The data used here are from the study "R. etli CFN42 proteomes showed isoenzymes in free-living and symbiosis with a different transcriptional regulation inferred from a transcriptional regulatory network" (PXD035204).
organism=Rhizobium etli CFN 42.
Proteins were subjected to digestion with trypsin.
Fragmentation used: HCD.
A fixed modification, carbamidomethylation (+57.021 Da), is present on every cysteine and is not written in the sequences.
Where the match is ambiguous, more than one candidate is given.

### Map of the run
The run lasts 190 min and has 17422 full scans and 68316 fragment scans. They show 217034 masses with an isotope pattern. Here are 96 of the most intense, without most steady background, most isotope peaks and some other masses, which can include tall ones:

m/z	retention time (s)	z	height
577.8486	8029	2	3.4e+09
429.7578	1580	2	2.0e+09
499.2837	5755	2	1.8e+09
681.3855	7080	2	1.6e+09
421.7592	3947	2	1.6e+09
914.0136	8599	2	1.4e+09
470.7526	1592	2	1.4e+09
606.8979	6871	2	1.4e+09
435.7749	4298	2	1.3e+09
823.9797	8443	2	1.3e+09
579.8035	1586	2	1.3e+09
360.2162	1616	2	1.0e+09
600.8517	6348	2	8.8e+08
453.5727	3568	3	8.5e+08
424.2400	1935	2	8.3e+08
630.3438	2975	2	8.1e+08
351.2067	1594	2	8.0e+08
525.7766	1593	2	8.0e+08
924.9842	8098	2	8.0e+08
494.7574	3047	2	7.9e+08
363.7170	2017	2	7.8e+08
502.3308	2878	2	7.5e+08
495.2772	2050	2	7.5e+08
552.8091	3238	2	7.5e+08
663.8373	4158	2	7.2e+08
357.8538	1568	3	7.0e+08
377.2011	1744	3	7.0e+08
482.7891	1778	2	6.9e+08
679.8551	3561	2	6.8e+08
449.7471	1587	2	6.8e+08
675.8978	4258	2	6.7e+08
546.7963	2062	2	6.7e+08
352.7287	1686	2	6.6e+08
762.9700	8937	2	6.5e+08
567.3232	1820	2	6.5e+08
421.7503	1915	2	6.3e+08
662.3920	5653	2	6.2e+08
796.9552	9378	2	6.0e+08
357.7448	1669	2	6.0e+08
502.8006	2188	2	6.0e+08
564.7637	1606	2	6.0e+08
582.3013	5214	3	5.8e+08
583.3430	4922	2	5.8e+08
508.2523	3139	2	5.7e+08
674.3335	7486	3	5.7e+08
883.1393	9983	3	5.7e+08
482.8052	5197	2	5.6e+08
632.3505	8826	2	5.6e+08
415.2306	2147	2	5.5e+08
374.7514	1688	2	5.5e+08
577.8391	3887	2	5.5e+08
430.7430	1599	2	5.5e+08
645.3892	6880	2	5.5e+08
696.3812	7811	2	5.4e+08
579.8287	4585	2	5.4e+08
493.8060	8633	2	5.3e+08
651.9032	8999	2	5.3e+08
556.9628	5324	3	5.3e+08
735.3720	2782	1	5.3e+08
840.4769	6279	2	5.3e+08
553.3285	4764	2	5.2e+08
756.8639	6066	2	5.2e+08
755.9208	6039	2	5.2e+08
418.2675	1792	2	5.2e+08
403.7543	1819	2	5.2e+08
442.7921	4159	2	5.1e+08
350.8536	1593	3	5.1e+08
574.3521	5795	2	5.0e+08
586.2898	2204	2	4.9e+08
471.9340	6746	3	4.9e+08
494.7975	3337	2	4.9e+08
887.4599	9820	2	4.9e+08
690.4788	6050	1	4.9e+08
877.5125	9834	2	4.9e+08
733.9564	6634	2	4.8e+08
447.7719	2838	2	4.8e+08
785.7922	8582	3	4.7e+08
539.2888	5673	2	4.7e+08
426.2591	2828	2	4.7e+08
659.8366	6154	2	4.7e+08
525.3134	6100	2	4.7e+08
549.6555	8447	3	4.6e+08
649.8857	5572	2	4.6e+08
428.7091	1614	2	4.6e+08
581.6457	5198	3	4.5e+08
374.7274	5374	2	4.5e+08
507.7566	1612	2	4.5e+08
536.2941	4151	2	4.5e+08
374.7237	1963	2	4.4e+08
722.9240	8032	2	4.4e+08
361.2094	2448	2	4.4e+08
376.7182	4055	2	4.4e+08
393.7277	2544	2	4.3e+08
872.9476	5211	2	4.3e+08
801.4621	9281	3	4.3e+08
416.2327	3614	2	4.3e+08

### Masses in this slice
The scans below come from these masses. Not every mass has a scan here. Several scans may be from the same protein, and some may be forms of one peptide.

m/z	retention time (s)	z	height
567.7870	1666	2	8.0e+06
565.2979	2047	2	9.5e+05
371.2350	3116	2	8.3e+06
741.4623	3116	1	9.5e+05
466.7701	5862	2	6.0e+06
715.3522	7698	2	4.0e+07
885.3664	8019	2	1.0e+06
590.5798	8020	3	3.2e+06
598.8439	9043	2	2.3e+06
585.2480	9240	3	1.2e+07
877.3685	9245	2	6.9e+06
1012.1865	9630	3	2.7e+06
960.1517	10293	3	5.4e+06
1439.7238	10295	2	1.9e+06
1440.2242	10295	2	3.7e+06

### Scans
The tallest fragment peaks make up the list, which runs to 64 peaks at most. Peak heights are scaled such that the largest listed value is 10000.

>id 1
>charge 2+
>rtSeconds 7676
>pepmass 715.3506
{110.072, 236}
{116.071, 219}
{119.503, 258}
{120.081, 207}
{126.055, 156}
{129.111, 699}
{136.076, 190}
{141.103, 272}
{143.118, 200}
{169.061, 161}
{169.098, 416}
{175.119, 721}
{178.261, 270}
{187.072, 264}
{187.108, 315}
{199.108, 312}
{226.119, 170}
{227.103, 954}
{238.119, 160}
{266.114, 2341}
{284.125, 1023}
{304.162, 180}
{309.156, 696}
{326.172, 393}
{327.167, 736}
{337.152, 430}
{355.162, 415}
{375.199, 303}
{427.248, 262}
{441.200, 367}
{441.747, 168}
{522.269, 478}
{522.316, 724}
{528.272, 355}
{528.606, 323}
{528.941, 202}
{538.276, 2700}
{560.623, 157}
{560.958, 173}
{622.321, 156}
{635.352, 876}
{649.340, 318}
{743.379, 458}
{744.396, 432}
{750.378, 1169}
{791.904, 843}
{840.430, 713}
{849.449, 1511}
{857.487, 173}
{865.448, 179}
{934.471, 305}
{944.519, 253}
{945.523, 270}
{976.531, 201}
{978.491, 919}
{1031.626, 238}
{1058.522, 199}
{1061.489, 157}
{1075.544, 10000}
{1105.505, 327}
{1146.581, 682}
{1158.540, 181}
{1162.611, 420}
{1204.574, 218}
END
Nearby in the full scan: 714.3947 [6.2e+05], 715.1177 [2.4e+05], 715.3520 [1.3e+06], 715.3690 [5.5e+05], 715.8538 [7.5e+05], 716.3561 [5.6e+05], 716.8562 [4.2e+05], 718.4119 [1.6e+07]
Fragment ions: 175.119: y1 +R, 304.162: y2 +E, 375.199: y3 +A, 522.269: y4 +F, 635.352: y5 +L, 750.378: y6 +D, 849.449: y7 +V, 978.491: y8 +E, 1075.544: y9 +P, 538.276: y9 2+, 1146.581: y10 +A, 622.321: y11 2+ +P, 187.072: b2 +EG, 284.125: b3 +P, 355.162: b4 +A, 1058.522: y9-NH3, 169.061: b2-H2O, 266.114: b3-H2O, 337.152: b4-H2O, 327.167: a4, 141.103: internal-PA-CO, 169.098: internal-PA, 199.108: internal-PE-CO, 226.119: internal-GPA, 227.103: internal-PE, 326.172: internal-PEV, 441.200: internal-PEVD, 120.081: imm. F
Possible sequences:
#1 EGPAPEVDLFAER (very strong, 99%)
From: Phosphoribosylformylglycinamidine synthase subunit PurL (purL, Q2K7X0)

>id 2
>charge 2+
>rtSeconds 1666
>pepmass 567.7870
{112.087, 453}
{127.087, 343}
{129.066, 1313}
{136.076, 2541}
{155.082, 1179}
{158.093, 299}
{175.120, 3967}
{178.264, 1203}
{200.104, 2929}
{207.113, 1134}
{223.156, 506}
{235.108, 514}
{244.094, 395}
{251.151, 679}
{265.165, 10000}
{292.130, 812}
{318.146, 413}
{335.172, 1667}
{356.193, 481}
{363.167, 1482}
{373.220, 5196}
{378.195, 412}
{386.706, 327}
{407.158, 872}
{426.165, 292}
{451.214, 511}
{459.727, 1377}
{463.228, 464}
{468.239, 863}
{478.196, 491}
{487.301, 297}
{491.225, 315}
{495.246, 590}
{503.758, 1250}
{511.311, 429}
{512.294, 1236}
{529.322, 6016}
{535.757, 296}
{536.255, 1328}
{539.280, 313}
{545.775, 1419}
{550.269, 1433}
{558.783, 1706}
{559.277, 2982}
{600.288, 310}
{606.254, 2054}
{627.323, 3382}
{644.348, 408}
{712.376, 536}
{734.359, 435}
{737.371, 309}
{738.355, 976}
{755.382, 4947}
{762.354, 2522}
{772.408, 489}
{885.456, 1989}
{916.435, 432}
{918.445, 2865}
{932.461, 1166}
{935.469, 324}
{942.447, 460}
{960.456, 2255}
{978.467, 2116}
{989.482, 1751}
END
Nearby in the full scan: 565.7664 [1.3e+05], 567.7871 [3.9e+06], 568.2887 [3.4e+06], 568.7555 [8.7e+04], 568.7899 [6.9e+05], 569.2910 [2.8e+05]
Fragment ions: 175.120: y1 +R, 373.220: y3 +PT, 529.322: y4 +R, 644.348: y5 +D, 772.408: y6 +Q, 386.706: y6 2+, 935.469: y7 +Y, 468.239: y7 2+, 503.758: y8 2+ +A, 539.280: y9 2+ +A, 129.066: b2 +GA, 200.104: b3 +A, 363.167: b4 +Y, 491.225: b5 +Q, 606.254: b6 +D, 762.354: b7 +R, 960.456: b9 +PT, 158.093: y1-NH3, 356.193: y3-NH3, 511.311: y4-H2O, 512.294: y4-NH3, 627.323: y5-NH3, 755.382: y6-NH3, 378.195: y6-NH3 2+, 918.445: y7-NH3, 459.727: y7-NH3 2+, 989.482: y8-NH3, 495.246: y8-NH3 2+, 942.447: b9-H2O, 335.172: a4, 463.228: a5, 734.359: a7, 932.461: a9, 558.783: precursor-H2O 2+, 559.277: precursor-NH3 2+, 207.113: internal-AY-CO, 235.108: internal-AY, 244.094: internal-QD, 292.130: internal-YQ, 407.158: internal-YQD, 478.196: internal-AYQD, 112.087: imm. R-NH3, 136.076: imm. Y
Possible sequences:
#1 GAAYQDRPTR (very strong, 99%)
From: Hypothetical conserved protein (RHE_PF00117, Q2JZH6)

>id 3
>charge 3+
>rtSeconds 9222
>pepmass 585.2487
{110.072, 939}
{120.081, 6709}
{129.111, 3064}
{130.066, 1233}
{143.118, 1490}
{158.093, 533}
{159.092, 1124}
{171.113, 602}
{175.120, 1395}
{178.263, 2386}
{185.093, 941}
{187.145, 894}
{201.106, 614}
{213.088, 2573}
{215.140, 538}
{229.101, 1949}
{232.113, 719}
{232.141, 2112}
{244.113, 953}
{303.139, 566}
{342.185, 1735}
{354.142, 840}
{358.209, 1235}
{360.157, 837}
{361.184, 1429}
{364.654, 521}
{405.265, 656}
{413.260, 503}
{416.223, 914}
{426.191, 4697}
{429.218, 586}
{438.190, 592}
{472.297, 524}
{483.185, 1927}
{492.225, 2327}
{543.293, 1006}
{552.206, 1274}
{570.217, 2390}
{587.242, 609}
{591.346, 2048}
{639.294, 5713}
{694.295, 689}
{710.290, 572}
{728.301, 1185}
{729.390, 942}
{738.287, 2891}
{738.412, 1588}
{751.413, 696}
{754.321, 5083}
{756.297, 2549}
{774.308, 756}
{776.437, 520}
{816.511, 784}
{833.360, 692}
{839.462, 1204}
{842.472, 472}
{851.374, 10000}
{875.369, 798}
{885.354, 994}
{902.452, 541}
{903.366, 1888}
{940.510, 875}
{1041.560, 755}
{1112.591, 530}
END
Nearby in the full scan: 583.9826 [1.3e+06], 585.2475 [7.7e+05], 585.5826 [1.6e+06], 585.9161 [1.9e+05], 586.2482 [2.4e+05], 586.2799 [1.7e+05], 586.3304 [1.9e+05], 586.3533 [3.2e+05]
Fragment ions: 175.120: y1 +R, 232.141: y2 +G, 361.184: y3 +E, 492.225: y4 +M, 639.294: y5 +F, 754.321: y6 +D, 851.374: y7 +P, 426.191: y7 2+, 354.142: b3 +DTH, 483.185: b4 +E, 570.217: b5 +S, 756.297: b6 +W, 903.366: b7 +F, 158.093: y1-NH3, 833.360: y7-H2O, 552.206: b5-H2O, 738.287: b6-H2O, 885.354: b7-H2O, 728.301: a6, 875.369: a7, 185.093: internal-PD-CO, 213.088: internal-PD, 360.157: internal-FPD, 110.072: imm. H, 120.081: imm. F, 159.092: imm. W
Possible sequences:
#1 DTHESWFPDFMEGR (very strong, 99%)
From: Phosphoribosylformylglycinamidine synthase subunit PurL (purL, Q2K7X0)

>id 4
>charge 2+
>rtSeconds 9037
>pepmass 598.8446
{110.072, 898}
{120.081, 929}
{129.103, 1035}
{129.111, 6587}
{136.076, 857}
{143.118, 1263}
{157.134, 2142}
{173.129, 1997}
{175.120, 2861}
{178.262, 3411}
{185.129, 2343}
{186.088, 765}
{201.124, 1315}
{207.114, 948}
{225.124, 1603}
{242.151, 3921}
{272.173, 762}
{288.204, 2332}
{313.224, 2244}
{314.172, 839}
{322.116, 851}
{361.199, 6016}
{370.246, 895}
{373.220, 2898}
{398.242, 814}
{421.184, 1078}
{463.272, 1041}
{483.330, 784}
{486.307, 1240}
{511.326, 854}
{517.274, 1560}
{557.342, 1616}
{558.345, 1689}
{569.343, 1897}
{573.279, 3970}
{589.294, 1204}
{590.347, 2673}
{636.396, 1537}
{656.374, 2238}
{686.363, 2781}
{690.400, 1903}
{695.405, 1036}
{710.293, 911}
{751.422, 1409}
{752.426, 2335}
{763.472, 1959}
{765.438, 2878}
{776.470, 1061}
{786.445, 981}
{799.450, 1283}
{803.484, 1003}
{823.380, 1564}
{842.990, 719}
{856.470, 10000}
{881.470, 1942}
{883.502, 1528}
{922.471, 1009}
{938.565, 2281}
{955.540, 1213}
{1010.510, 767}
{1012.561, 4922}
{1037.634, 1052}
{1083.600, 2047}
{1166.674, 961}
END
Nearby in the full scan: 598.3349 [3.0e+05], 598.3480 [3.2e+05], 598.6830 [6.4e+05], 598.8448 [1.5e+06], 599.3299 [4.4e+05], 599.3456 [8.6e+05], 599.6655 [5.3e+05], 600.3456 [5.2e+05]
Fragment ions: 175.120: y1 +R, 361.199: y2 +W, 573.279: y4 +PD, 686.363: y5 +L, 799.450: y6 +L, 856.470: y7 +G, 955.540: y8 +V, 1012.561: y9 +G, 1083.600: y10 +A, 185.129: b2 +IA, 242.151: b3 +G, 398.242: b5 +VG, 511.326: b6 +L, 157.134: a2, 370.246: a5, 483.330: a6
Possible sequences:
#1 IAGVGLLPDWR (very strong, 99%)
From: Phosphoribosylformylglycinamidine synthase subunit PurL (purL, Q2K7X0)

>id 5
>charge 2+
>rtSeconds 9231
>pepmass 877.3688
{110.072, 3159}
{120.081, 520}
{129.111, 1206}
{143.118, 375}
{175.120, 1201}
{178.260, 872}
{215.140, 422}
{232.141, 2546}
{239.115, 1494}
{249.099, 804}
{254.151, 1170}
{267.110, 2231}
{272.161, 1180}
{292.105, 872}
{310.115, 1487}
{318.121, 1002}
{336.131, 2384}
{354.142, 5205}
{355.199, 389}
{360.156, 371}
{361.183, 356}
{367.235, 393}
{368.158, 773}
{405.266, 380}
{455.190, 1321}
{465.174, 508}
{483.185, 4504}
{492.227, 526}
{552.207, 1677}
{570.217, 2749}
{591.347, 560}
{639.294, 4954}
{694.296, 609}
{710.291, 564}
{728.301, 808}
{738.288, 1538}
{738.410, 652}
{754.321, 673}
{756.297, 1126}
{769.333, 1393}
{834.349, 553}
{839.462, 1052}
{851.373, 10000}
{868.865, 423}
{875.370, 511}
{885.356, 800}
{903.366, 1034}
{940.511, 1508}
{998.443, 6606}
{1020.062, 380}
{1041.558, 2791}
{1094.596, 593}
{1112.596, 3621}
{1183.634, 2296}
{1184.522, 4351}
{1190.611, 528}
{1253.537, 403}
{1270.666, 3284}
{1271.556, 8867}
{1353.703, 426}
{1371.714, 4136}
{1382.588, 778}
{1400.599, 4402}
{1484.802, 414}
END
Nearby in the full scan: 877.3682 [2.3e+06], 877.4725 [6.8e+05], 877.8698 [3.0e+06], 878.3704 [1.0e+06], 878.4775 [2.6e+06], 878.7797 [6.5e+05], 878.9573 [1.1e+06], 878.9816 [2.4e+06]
Same neutral mass as scan 3, at another charge and at about the same time. The peaks in common include that scan's b7, y1, y2, y3, y4, y5, y6 and y7.
Fragment ions: 175.120: y1 +R, 232.141: y2 +G, 361.183: y3 +E, 492.227: y4 +M, 639.294: y5 +F, 754.321: y6 +D, 851.373: y7 +P, 998.443: y8 +F, 1184.522: y9 +W, 1271.556: y10 +S, 1400.599: y11 +E, 769.333: y12 2+ +H, 354.142: b3 +DTH, 483.185: b4 +E, 570.217: b5 +S, 756.297: b6 +W, 903.366: b7 +F, 834.349: y7-NH3, 1253.537: y10-H2O, 1382.588: y11-H2O, 336.131: b3-H2O, 465.174: b4-H2O, 552.207: b5-H2O, 738.288: b6-H2O, 885.356: b7-H2O, 455.190: a4, 728.301: a6, 875.370: a7, 868.865: precursor-NH3 2+, 239.115: internal-TH, 249.099: internal-HE-H2O, 267.110: internal-HE, 360.156: internal-FPD, 368.158: internal-THE, 110.072: imm. H, 120.081: imm. F
Possible sequences:
#1 DTHESWFPDFMEGR (very strong, 99%)
From: Phosphoribosylformylglycinamidine synthase subunit PurL (purL, Q2K7X0)

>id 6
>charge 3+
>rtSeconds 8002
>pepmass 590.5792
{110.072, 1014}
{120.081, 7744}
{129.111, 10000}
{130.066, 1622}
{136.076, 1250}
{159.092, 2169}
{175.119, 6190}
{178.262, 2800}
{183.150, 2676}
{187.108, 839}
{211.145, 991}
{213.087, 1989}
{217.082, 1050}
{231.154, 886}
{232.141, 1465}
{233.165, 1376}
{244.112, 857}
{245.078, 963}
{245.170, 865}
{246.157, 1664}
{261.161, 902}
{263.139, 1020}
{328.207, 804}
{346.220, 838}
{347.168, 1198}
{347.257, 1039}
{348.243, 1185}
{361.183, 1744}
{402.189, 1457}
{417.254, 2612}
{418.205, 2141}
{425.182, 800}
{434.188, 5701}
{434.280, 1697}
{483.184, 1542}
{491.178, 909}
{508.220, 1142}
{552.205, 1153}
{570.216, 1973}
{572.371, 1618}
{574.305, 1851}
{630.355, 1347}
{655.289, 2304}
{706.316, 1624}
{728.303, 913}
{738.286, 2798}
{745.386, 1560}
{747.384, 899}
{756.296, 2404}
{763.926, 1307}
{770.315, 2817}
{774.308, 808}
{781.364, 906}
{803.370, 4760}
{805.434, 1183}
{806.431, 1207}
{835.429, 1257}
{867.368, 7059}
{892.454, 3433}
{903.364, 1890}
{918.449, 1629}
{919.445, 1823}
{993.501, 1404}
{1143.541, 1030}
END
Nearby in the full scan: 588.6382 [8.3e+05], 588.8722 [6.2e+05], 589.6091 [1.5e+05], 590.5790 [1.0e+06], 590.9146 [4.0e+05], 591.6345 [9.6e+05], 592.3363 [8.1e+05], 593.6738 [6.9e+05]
Compared with scan 3, the neutral mass is about 15.99 Da heavier. The peaks in common include scan 3's b4, b5, b6, b7, y1, y2 and y3. Shifted by that mass, divided by the ion's charge: scan 3's y4 to 508.220, y5 to 655.289, y6 to 770.315, y7 to 867.368, y7 2+ to 434.188.
Fragment ions: 175.119: y1 +R, 232.141: y2 +G, 361.183: y3 +E, 508.220: y4 +M(ox), 655.289: y5 +F, 770.315: y6 +D, 867.368: y7 +P, 434.188: y7 2+, 217.082: b2 +DT, 483.184: b4 +HE, 570.216: b5 +S, 756.296: b6 +W, 903.364: b7 +F, 706.316: y6-CH4SO, 803.370: y7-CH4SO, 402.189: y7-CH4SO 2+, 425.182: y7-H2O 2+, 552.205: b5-H2O, 738.286: b6-H2O, 728.303: a6, 213.087: internal-PD, 110.072: imm. H, 120.081: imm. F, 159.092: imm. W
Possible sequences:
#1 DTHESWFPDFM(ox)EGR (very strong, 99%)
From: Phosphoribosylformylglycinamidine synthase subunit PurL (purL, Q2K7X0)

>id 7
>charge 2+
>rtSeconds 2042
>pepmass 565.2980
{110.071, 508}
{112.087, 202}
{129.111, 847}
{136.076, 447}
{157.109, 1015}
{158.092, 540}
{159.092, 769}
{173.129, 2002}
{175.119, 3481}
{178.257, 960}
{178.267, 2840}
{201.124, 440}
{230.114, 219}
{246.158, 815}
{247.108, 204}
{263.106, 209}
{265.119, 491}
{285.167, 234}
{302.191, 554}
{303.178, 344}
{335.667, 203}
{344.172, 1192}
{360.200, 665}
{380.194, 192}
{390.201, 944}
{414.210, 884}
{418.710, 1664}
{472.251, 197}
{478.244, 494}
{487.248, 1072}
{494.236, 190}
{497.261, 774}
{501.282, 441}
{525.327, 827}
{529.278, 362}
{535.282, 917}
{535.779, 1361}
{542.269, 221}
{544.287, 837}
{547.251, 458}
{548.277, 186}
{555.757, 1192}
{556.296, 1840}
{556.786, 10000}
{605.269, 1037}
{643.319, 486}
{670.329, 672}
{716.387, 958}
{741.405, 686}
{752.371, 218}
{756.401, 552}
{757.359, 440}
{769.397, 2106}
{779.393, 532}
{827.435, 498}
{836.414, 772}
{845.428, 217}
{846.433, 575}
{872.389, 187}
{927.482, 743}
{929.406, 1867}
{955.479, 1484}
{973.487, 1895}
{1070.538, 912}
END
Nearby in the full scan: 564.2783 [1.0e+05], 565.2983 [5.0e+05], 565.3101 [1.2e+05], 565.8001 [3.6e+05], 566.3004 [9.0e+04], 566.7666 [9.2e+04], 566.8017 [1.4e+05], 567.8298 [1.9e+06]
Fragment ions: 175.119: y1 +R, 716.387: y5, 845.428: y6 +E, 973.487: y7 +Q, 487.248: y7 2+, 285.167: b2 +RQ, 414.210: b3 +E, 542.269: b4 +Q, 670.329: b5 +Q, 335.667: b5 2+, 769.397: b6 +V, 955.479: b7 +W, 478.244: b7 2+, 157.109: y1-H2O, 158.092: y1-NH3, 344.172: y2-NH3, 752.371: b6-NH3, 741.405: a6, 927.482: a7, 556.296: precursor-H2O 2+, 556.786: precursor-NH3 2+, 112.087: imm. R-NH3, 159.092: imm. W
Possible sequences:
#1 RQEQQVWR (very strong, 99%)
From: Probable transcriptional regulator protein, LacI family (RHE_CH00250, Q2KDL3)

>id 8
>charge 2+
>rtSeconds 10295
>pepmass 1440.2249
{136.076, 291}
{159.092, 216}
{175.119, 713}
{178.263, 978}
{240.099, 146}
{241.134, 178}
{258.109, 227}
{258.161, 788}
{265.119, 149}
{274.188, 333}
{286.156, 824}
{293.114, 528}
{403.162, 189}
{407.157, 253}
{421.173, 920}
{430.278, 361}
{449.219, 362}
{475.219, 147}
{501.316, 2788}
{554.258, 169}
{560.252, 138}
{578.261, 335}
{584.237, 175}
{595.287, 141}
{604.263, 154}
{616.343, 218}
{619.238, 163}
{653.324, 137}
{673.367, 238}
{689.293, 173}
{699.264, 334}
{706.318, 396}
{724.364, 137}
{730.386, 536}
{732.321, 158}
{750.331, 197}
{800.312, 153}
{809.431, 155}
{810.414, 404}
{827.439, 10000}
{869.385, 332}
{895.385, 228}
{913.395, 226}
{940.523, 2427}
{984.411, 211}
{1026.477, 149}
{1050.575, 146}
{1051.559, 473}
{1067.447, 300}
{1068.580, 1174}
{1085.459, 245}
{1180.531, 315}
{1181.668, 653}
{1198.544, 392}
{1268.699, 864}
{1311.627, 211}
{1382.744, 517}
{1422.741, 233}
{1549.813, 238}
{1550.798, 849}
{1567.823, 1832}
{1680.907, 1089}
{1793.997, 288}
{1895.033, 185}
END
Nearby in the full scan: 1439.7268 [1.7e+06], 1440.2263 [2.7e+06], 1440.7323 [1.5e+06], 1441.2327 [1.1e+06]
Fragment ions: 175.119: y1 +R, 274.188: y2 +V, 430.278: y4 +GV, 501.316: y5 +A, 616.343: y6 +D, 673.367: y7 +G, 730.386: y8 +G, 827.439: y9 +P, 940.523: y10 +L, 1068.580: y11 +Q, 1181.668: y12 +L, 1268.699: y13 +S, 1382.744: y14 +N, 1567.823: y16 +QG, 1680.907: y17 +I, 1793.997: y18 +L, 1895.033: y19 +T, 286.156: b2 +WV, 449.219: b3 +Y, 578.261: b4 +E, 706.318: b5 +Q, 869.385: b6 +Y, 984.411: b7 +D, 1085.459: b8 +T, 1198.544: b9 +L, 1311.627: b10 +I, 809.431: y9-H2O, 810.414: y9-NH3, 1050.575: y11-H2O, 1051.559: y11-NH3, 1422.741: y15-NH3, 1549.813: y16-H2O, 1550.798: y16-NH3, 560.252: b4-H2O, 689.293: b5-NH3, 1067.447: b8-H2O, 1180.531: b9-H2O, 258.161: a2, 240.099: internal-EQ-H2O, 258.109: internal-EQ, 265.119: internal-YE-CO, 293.114: internal-YE, 403.162: internal-YEQ-H2O, 407.157: internal-QYD, 421.173: internal-YEQ, 584.237: internal-YEQY, 136.076: imm. Y, 159.092: imm. W
Possible sequences:
#1 WVYEQYDTLIQGNSLQLPGGDAGVVR via the M+1 peak (very strong, 99%)
From: Phosphoribosylformylglycinamidine synthase subunit PurL (purL, Q2K7X0)

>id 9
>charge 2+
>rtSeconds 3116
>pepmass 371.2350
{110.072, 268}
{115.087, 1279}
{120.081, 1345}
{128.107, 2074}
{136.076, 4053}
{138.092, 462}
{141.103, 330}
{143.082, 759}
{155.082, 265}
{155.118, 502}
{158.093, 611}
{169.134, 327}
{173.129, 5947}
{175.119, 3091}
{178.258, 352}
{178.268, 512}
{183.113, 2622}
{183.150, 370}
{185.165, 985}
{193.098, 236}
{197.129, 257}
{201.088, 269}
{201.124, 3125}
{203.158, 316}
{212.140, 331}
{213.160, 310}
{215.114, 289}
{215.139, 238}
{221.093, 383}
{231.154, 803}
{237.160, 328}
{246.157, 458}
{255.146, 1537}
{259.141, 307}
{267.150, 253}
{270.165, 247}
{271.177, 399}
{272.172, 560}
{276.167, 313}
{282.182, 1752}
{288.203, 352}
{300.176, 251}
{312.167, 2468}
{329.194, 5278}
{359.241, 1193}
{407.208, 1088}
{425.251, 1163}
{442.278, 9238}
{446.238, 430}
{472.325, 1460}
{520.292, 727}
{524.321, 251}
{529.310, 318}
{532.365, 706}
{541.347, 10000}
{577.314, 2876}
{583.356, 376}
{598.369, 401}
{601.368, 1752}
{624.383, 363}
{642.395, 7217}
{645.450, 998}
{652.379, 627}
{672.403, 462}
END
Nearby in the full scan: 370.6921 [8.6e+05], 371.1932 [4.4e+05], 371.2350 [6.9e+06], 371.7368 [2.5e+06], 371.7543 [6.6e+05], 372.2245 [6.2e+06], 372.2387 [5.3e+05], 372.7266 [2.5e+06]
Fragment ions: 175.119: y1 +R, 272.172: y2 +P, 329.194: y3 +G, 442.278: y4 +L, 541.347: y5 +V, 271.177: y5 2+, 642.395: y6 +T, 201.124: b2 +VT, 158.093: y1-NH3, 255.146: y2-NH3, 312.167: y3-NH3, 425.251: y4-NH3, 524.321: y5-NH3, 624.383: y6-H2O, 183.113: b2-H2O, 282.182: b3-H2O, 173.129: a2, 155.082: internal-GP, 185.165: internal-VL-CO, 213.160: internal-VL
Possible sequences:
#1 VTVLGPR (very strong, 99%)
From: Hypothetical conserved protein (RHE_PF00117, Q2JZH6)

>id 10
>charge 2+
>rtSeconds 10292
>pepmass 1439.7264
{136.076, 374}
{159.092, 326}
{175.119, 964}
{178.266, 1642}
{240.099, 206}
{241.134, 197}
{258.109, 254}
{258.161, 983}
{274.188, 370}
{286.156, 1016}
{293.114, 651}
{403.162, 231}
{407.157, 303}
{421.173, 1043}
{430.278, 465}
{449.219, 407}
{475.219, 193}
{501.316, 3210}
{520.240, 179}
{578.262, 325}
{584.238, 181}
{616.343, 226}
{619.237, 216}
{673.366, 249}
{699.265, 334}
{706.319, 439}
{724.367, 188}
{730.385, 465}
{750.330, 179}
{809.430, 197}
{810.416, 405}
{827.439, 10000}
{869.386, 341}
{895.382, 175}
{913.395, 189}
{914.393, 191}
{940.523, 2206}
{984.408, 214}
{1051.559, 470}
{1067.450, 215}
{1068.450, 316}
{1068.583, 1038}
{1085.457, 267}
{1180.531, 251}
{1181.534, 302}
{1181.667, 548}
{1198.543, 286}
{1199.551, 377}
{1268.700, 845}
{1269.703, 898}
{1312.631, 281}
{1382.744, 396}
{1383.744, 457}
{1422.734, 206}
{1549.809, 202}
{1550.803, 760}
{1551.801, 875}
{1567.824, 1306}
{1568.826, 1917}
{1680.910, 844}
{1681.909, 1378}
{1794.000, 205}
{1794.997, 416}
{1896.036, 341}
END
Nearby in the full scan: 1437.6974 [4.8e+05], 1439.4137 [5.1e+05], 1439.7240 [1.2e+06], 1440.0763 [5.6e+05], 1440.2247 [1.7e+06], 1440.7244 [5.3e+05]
Fragment ions: 175.119: y1 +R, 274.188: y2 +V, 430.278: y4 +GV, 501.316: y5 +A, 616.343: y6 +D, 673.366: y7 +G, 730.385: y8 +G, 827.439: y9 +P, 940.523: y10 +L, 1068.583: y11 +Q, 1181.667: y12 +L, 1268.700: y13 +S, 1382.744: y14 +N, 1567.824: y16 +QG, 1680.910: y17 +I, 1794.000: y18 +L, 286.156: b2 +WV, 449.219: b3 +Y, 578.262: b4 +E, 706.319: b5 +Q, 869.386: b6 +Y, 984.408: b7 +D, 1085.457: b8 +T, 1198.543: b9 +L, 809.430: y9-H2O, 810.416: y9-NH3, 1051.559: y11-NH3, 1422.734: y15-NH3, 1549.809: y16-H2O, 1550.803: y16-NH3, 1067.450: b8-H2O, 1180.531: b9-H2O, 258.161: a2, 240.099: internal-EQ-H2O, 258.109: internal-EQ, 293.114: internal-YE, 403.162: internal-YEQ-H2O, 407.157: internal-QYD, 421.173: internal-YEQ, 520.240: internal-VYEQ, 584.238: internal-YEQY, 136.076: imm. Y, 159.092: imm. W, 1181.534: b9-H2O 13C, 1199.551: b9 13C, 1269.703: y13 13C, 1383.744: y14 13C, 1551.801: y16-NH3 13C, 1568.826: y16 13C, 1681.909: y17 13C, 1794.997: y18 13C
Possible sequences:
#1 WVYEQYDTLIQGNSLQLPGGDAGVVR (very strong, 99%)
From: Phosphoribosylformylglycinamidine synthase subunit PurL (purL, Q2K7X0)

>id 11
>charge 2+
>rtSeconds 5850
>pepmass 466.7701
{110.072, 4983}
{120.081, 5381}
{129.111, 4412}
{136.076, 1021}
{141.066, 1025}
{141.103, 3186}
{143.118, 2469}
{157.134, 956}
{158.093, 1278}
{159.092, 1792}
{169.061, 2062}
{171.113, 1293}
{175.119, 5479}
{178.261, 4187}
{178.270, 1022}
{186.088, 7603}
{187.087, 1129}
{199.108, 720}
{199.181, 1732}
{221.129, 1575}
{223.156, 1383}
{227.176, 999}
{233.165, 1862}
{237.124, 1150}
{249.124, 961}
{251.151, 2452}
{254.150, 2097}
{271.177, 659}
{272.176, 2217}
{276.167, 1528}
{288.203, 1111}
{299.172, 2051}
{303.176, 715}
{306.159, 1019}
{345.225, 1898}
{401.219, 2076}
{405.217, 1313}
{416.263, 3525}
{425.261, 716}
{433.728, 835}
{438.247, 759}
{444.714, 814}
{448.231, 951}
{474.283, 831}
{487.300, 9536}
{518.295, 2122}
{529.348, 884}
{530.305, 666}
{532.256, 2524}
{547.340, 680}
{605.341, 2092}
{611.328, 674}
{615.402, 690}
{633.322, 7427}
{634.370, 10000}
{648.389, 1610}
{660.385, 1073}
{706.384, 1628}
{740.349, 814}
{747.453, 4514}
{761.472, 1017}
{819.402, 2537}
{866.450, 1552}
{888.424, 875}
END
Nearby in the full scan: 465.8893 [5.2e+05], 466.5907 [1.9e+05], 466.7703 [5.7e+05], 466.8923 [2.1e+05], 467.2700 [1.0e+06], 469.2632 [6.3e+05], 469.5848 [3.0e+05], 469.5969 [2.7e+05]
Fragment ions: 175.119: y1 +R, 288.203: y2 +L, 345.225: y3 +G, 416.263: y4 +A, 487.300: y5 +A, 634.370: y6 +F, 747.453: y7 +L, 186.088: b2 +AN, 299.172: b3 +L, 169.061: b2-NH3, 158.093: a2, 271.177: a3, 120.081: imm. F
Possible sequences:
#1 ANLFAAGLR (very strong, 99%)
From: Hypothetical conserved protein (RHE_PF00117, Q2JZH6)

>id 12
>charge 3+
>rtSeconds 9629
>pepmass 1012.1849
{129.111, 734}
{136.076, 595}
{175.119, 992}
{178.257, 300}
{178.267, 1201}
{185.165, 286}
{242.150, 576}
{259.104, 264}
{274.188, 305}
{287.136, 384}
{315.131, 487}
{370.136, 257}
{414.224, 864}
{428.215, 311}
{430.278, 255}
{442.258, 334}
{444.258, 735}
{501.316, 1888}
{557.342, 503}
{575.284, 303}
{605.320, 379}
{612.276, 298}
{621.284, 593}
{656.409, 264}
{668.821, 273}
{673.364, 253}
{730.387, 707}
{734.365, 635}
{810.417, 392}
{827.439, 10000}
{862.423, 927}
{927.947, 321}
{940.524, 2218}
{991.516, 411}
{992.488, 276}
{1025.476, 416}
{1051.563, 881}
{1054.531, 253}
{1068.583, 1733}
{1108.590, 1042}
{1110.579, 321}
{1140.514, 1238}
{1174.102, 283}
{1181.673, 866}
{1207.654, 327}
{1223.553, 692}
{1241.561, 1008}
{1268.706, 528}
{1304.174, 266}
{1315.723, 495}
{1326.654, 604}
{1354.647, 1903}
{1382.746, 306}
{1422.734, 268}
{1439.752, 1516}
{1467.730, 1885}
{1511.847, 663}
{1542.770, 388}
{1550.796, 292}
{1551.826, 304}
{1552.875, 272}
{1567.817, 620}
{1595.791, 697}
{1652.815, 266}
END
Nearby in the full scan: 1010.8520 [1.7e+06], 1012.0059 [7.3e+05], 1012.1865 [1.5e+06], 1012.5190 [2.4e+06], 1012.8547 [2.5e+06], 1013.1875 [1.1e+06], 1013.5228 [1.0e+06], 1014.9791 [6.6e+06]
Compared with scan 10, this peptide measures about 156.09 Da heavier. Shared peaks include that scan's y8, y9, y10, y11, y12, y13, y14 and y16. Shifted by that mass: that scan's b2 to 442.258 (b3 here), b3 to 605.320 (b4 here), b4 to 734.365 (b5 here), b5 to 862.423 (b6 here), b7 to 1140.514 (b8 here).
Fragment ions: 175.119: y1 +R, 274.188: y2 +V, 430.278: y4 +GV, 501.316: y5 +A, 673.364: y7 +GD, 730.387: y8 +G, 827.439: y9 +P, 414.224: y9 2+, 940.524: y10 +L, 1068.583: y11 +Q, 1181.673: y12 +L, 1268.706: y13 +S, 1382.746: y14 +N, 1439.752: y15 +G, 1567.817: y16 +Q, 442.258: b3 +RWV, 605.320: b4 +Y, 734.365: b5 +E, 862.423: b6 +Q, 1140.514: b8 +YD, 1241.561: b9 +T, 621.284: b9 2+, 1354.647: b10 +L, 1467.730: b11 +I, 1595.791: b12 +Q, 1652.815: b13 +G, 810.417: y9-NH3, 1051.563: y11-NH3, 1422.734: y15-NH3, 1550.796: y16-NH3, 1223.553: b9-H2O, 612.276: b9-H2O 2+, 668.821: b10-H2O 2+, 1326.654: a10, 242.150: internal-IQ, 259.104: internal-GNS, 136.076: imm. Y
Possible sequences:
#1 RWVYEQYDTLIQGNSLQLPGGDAGVVR (very strong, 99%)
From: Phosphoribosylformylglycinamidine synthase subunit PurL (purL, Q2K7X0)

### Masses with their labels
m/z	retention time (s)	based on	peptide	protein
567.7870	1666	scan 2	GAAYQDRPTR	Hypothetical conserved protein (Q2JZH6)
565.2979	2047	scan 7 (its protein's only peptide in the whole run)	RQEQQVWR	Probable transcriptional regulator protein, LacI family (Q2KDL3) (rests on one peptide)
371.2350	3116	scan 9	VTVLGPR	Hypothetical conserved protein (Q2JZH6)
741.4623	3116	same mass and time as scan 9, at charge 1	VTVLGPR	Hypothetical conserved protein (Q2JZH6)
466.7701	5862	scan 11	ANLFAAGLR	Hypothetical conserved protein (Q2JZH6)
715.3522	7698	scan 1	EGPAPEVDLFAER	purL
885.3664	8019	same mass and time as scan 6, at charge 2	DTHESWFPDFM(ox)EGR	purL
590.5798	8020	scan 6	DTHESWFPDFM(ox)EGR	purL
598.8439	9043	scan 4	IAGVGLLPDWR	purL
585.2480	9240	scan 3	DTHESWFPDFMEGR	purL
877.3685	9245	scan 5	DTHESWFPDFMEGR	purL
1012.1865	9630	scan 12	RWVYEQYDTLIQGNSLQLPGGDAGVVR	purL
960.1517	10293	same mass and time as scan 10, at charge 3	WVYEQYDTLIQGNSLQLPGGDAGVVR	purL
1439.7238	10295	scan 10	WVYEQYDTLIQGNSLQLPGGDAGVVR	purL
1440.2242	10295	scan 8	WVYEQYDTLIQGNSLQLPGGDAGVVR via the M+1 peak	purL

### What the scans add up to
- Scans 1, 3, 4, 5, 6, 8, 10 and 12: 5 peptides of Phosphoribosylformylglycinamidine synthase subunit PurL (purL, Q2K7X0). These scans cover residues 418-444, 551-561, 599-611 and 724-737 of its 743 residues.
- Scans 2, 9 and 11: 3 peptides of Hypothetical conserved protein (RHE_PF00117, Q2JZH6). These scans cover residues 42-50, 87-96 and 220-226 of its 290 residues.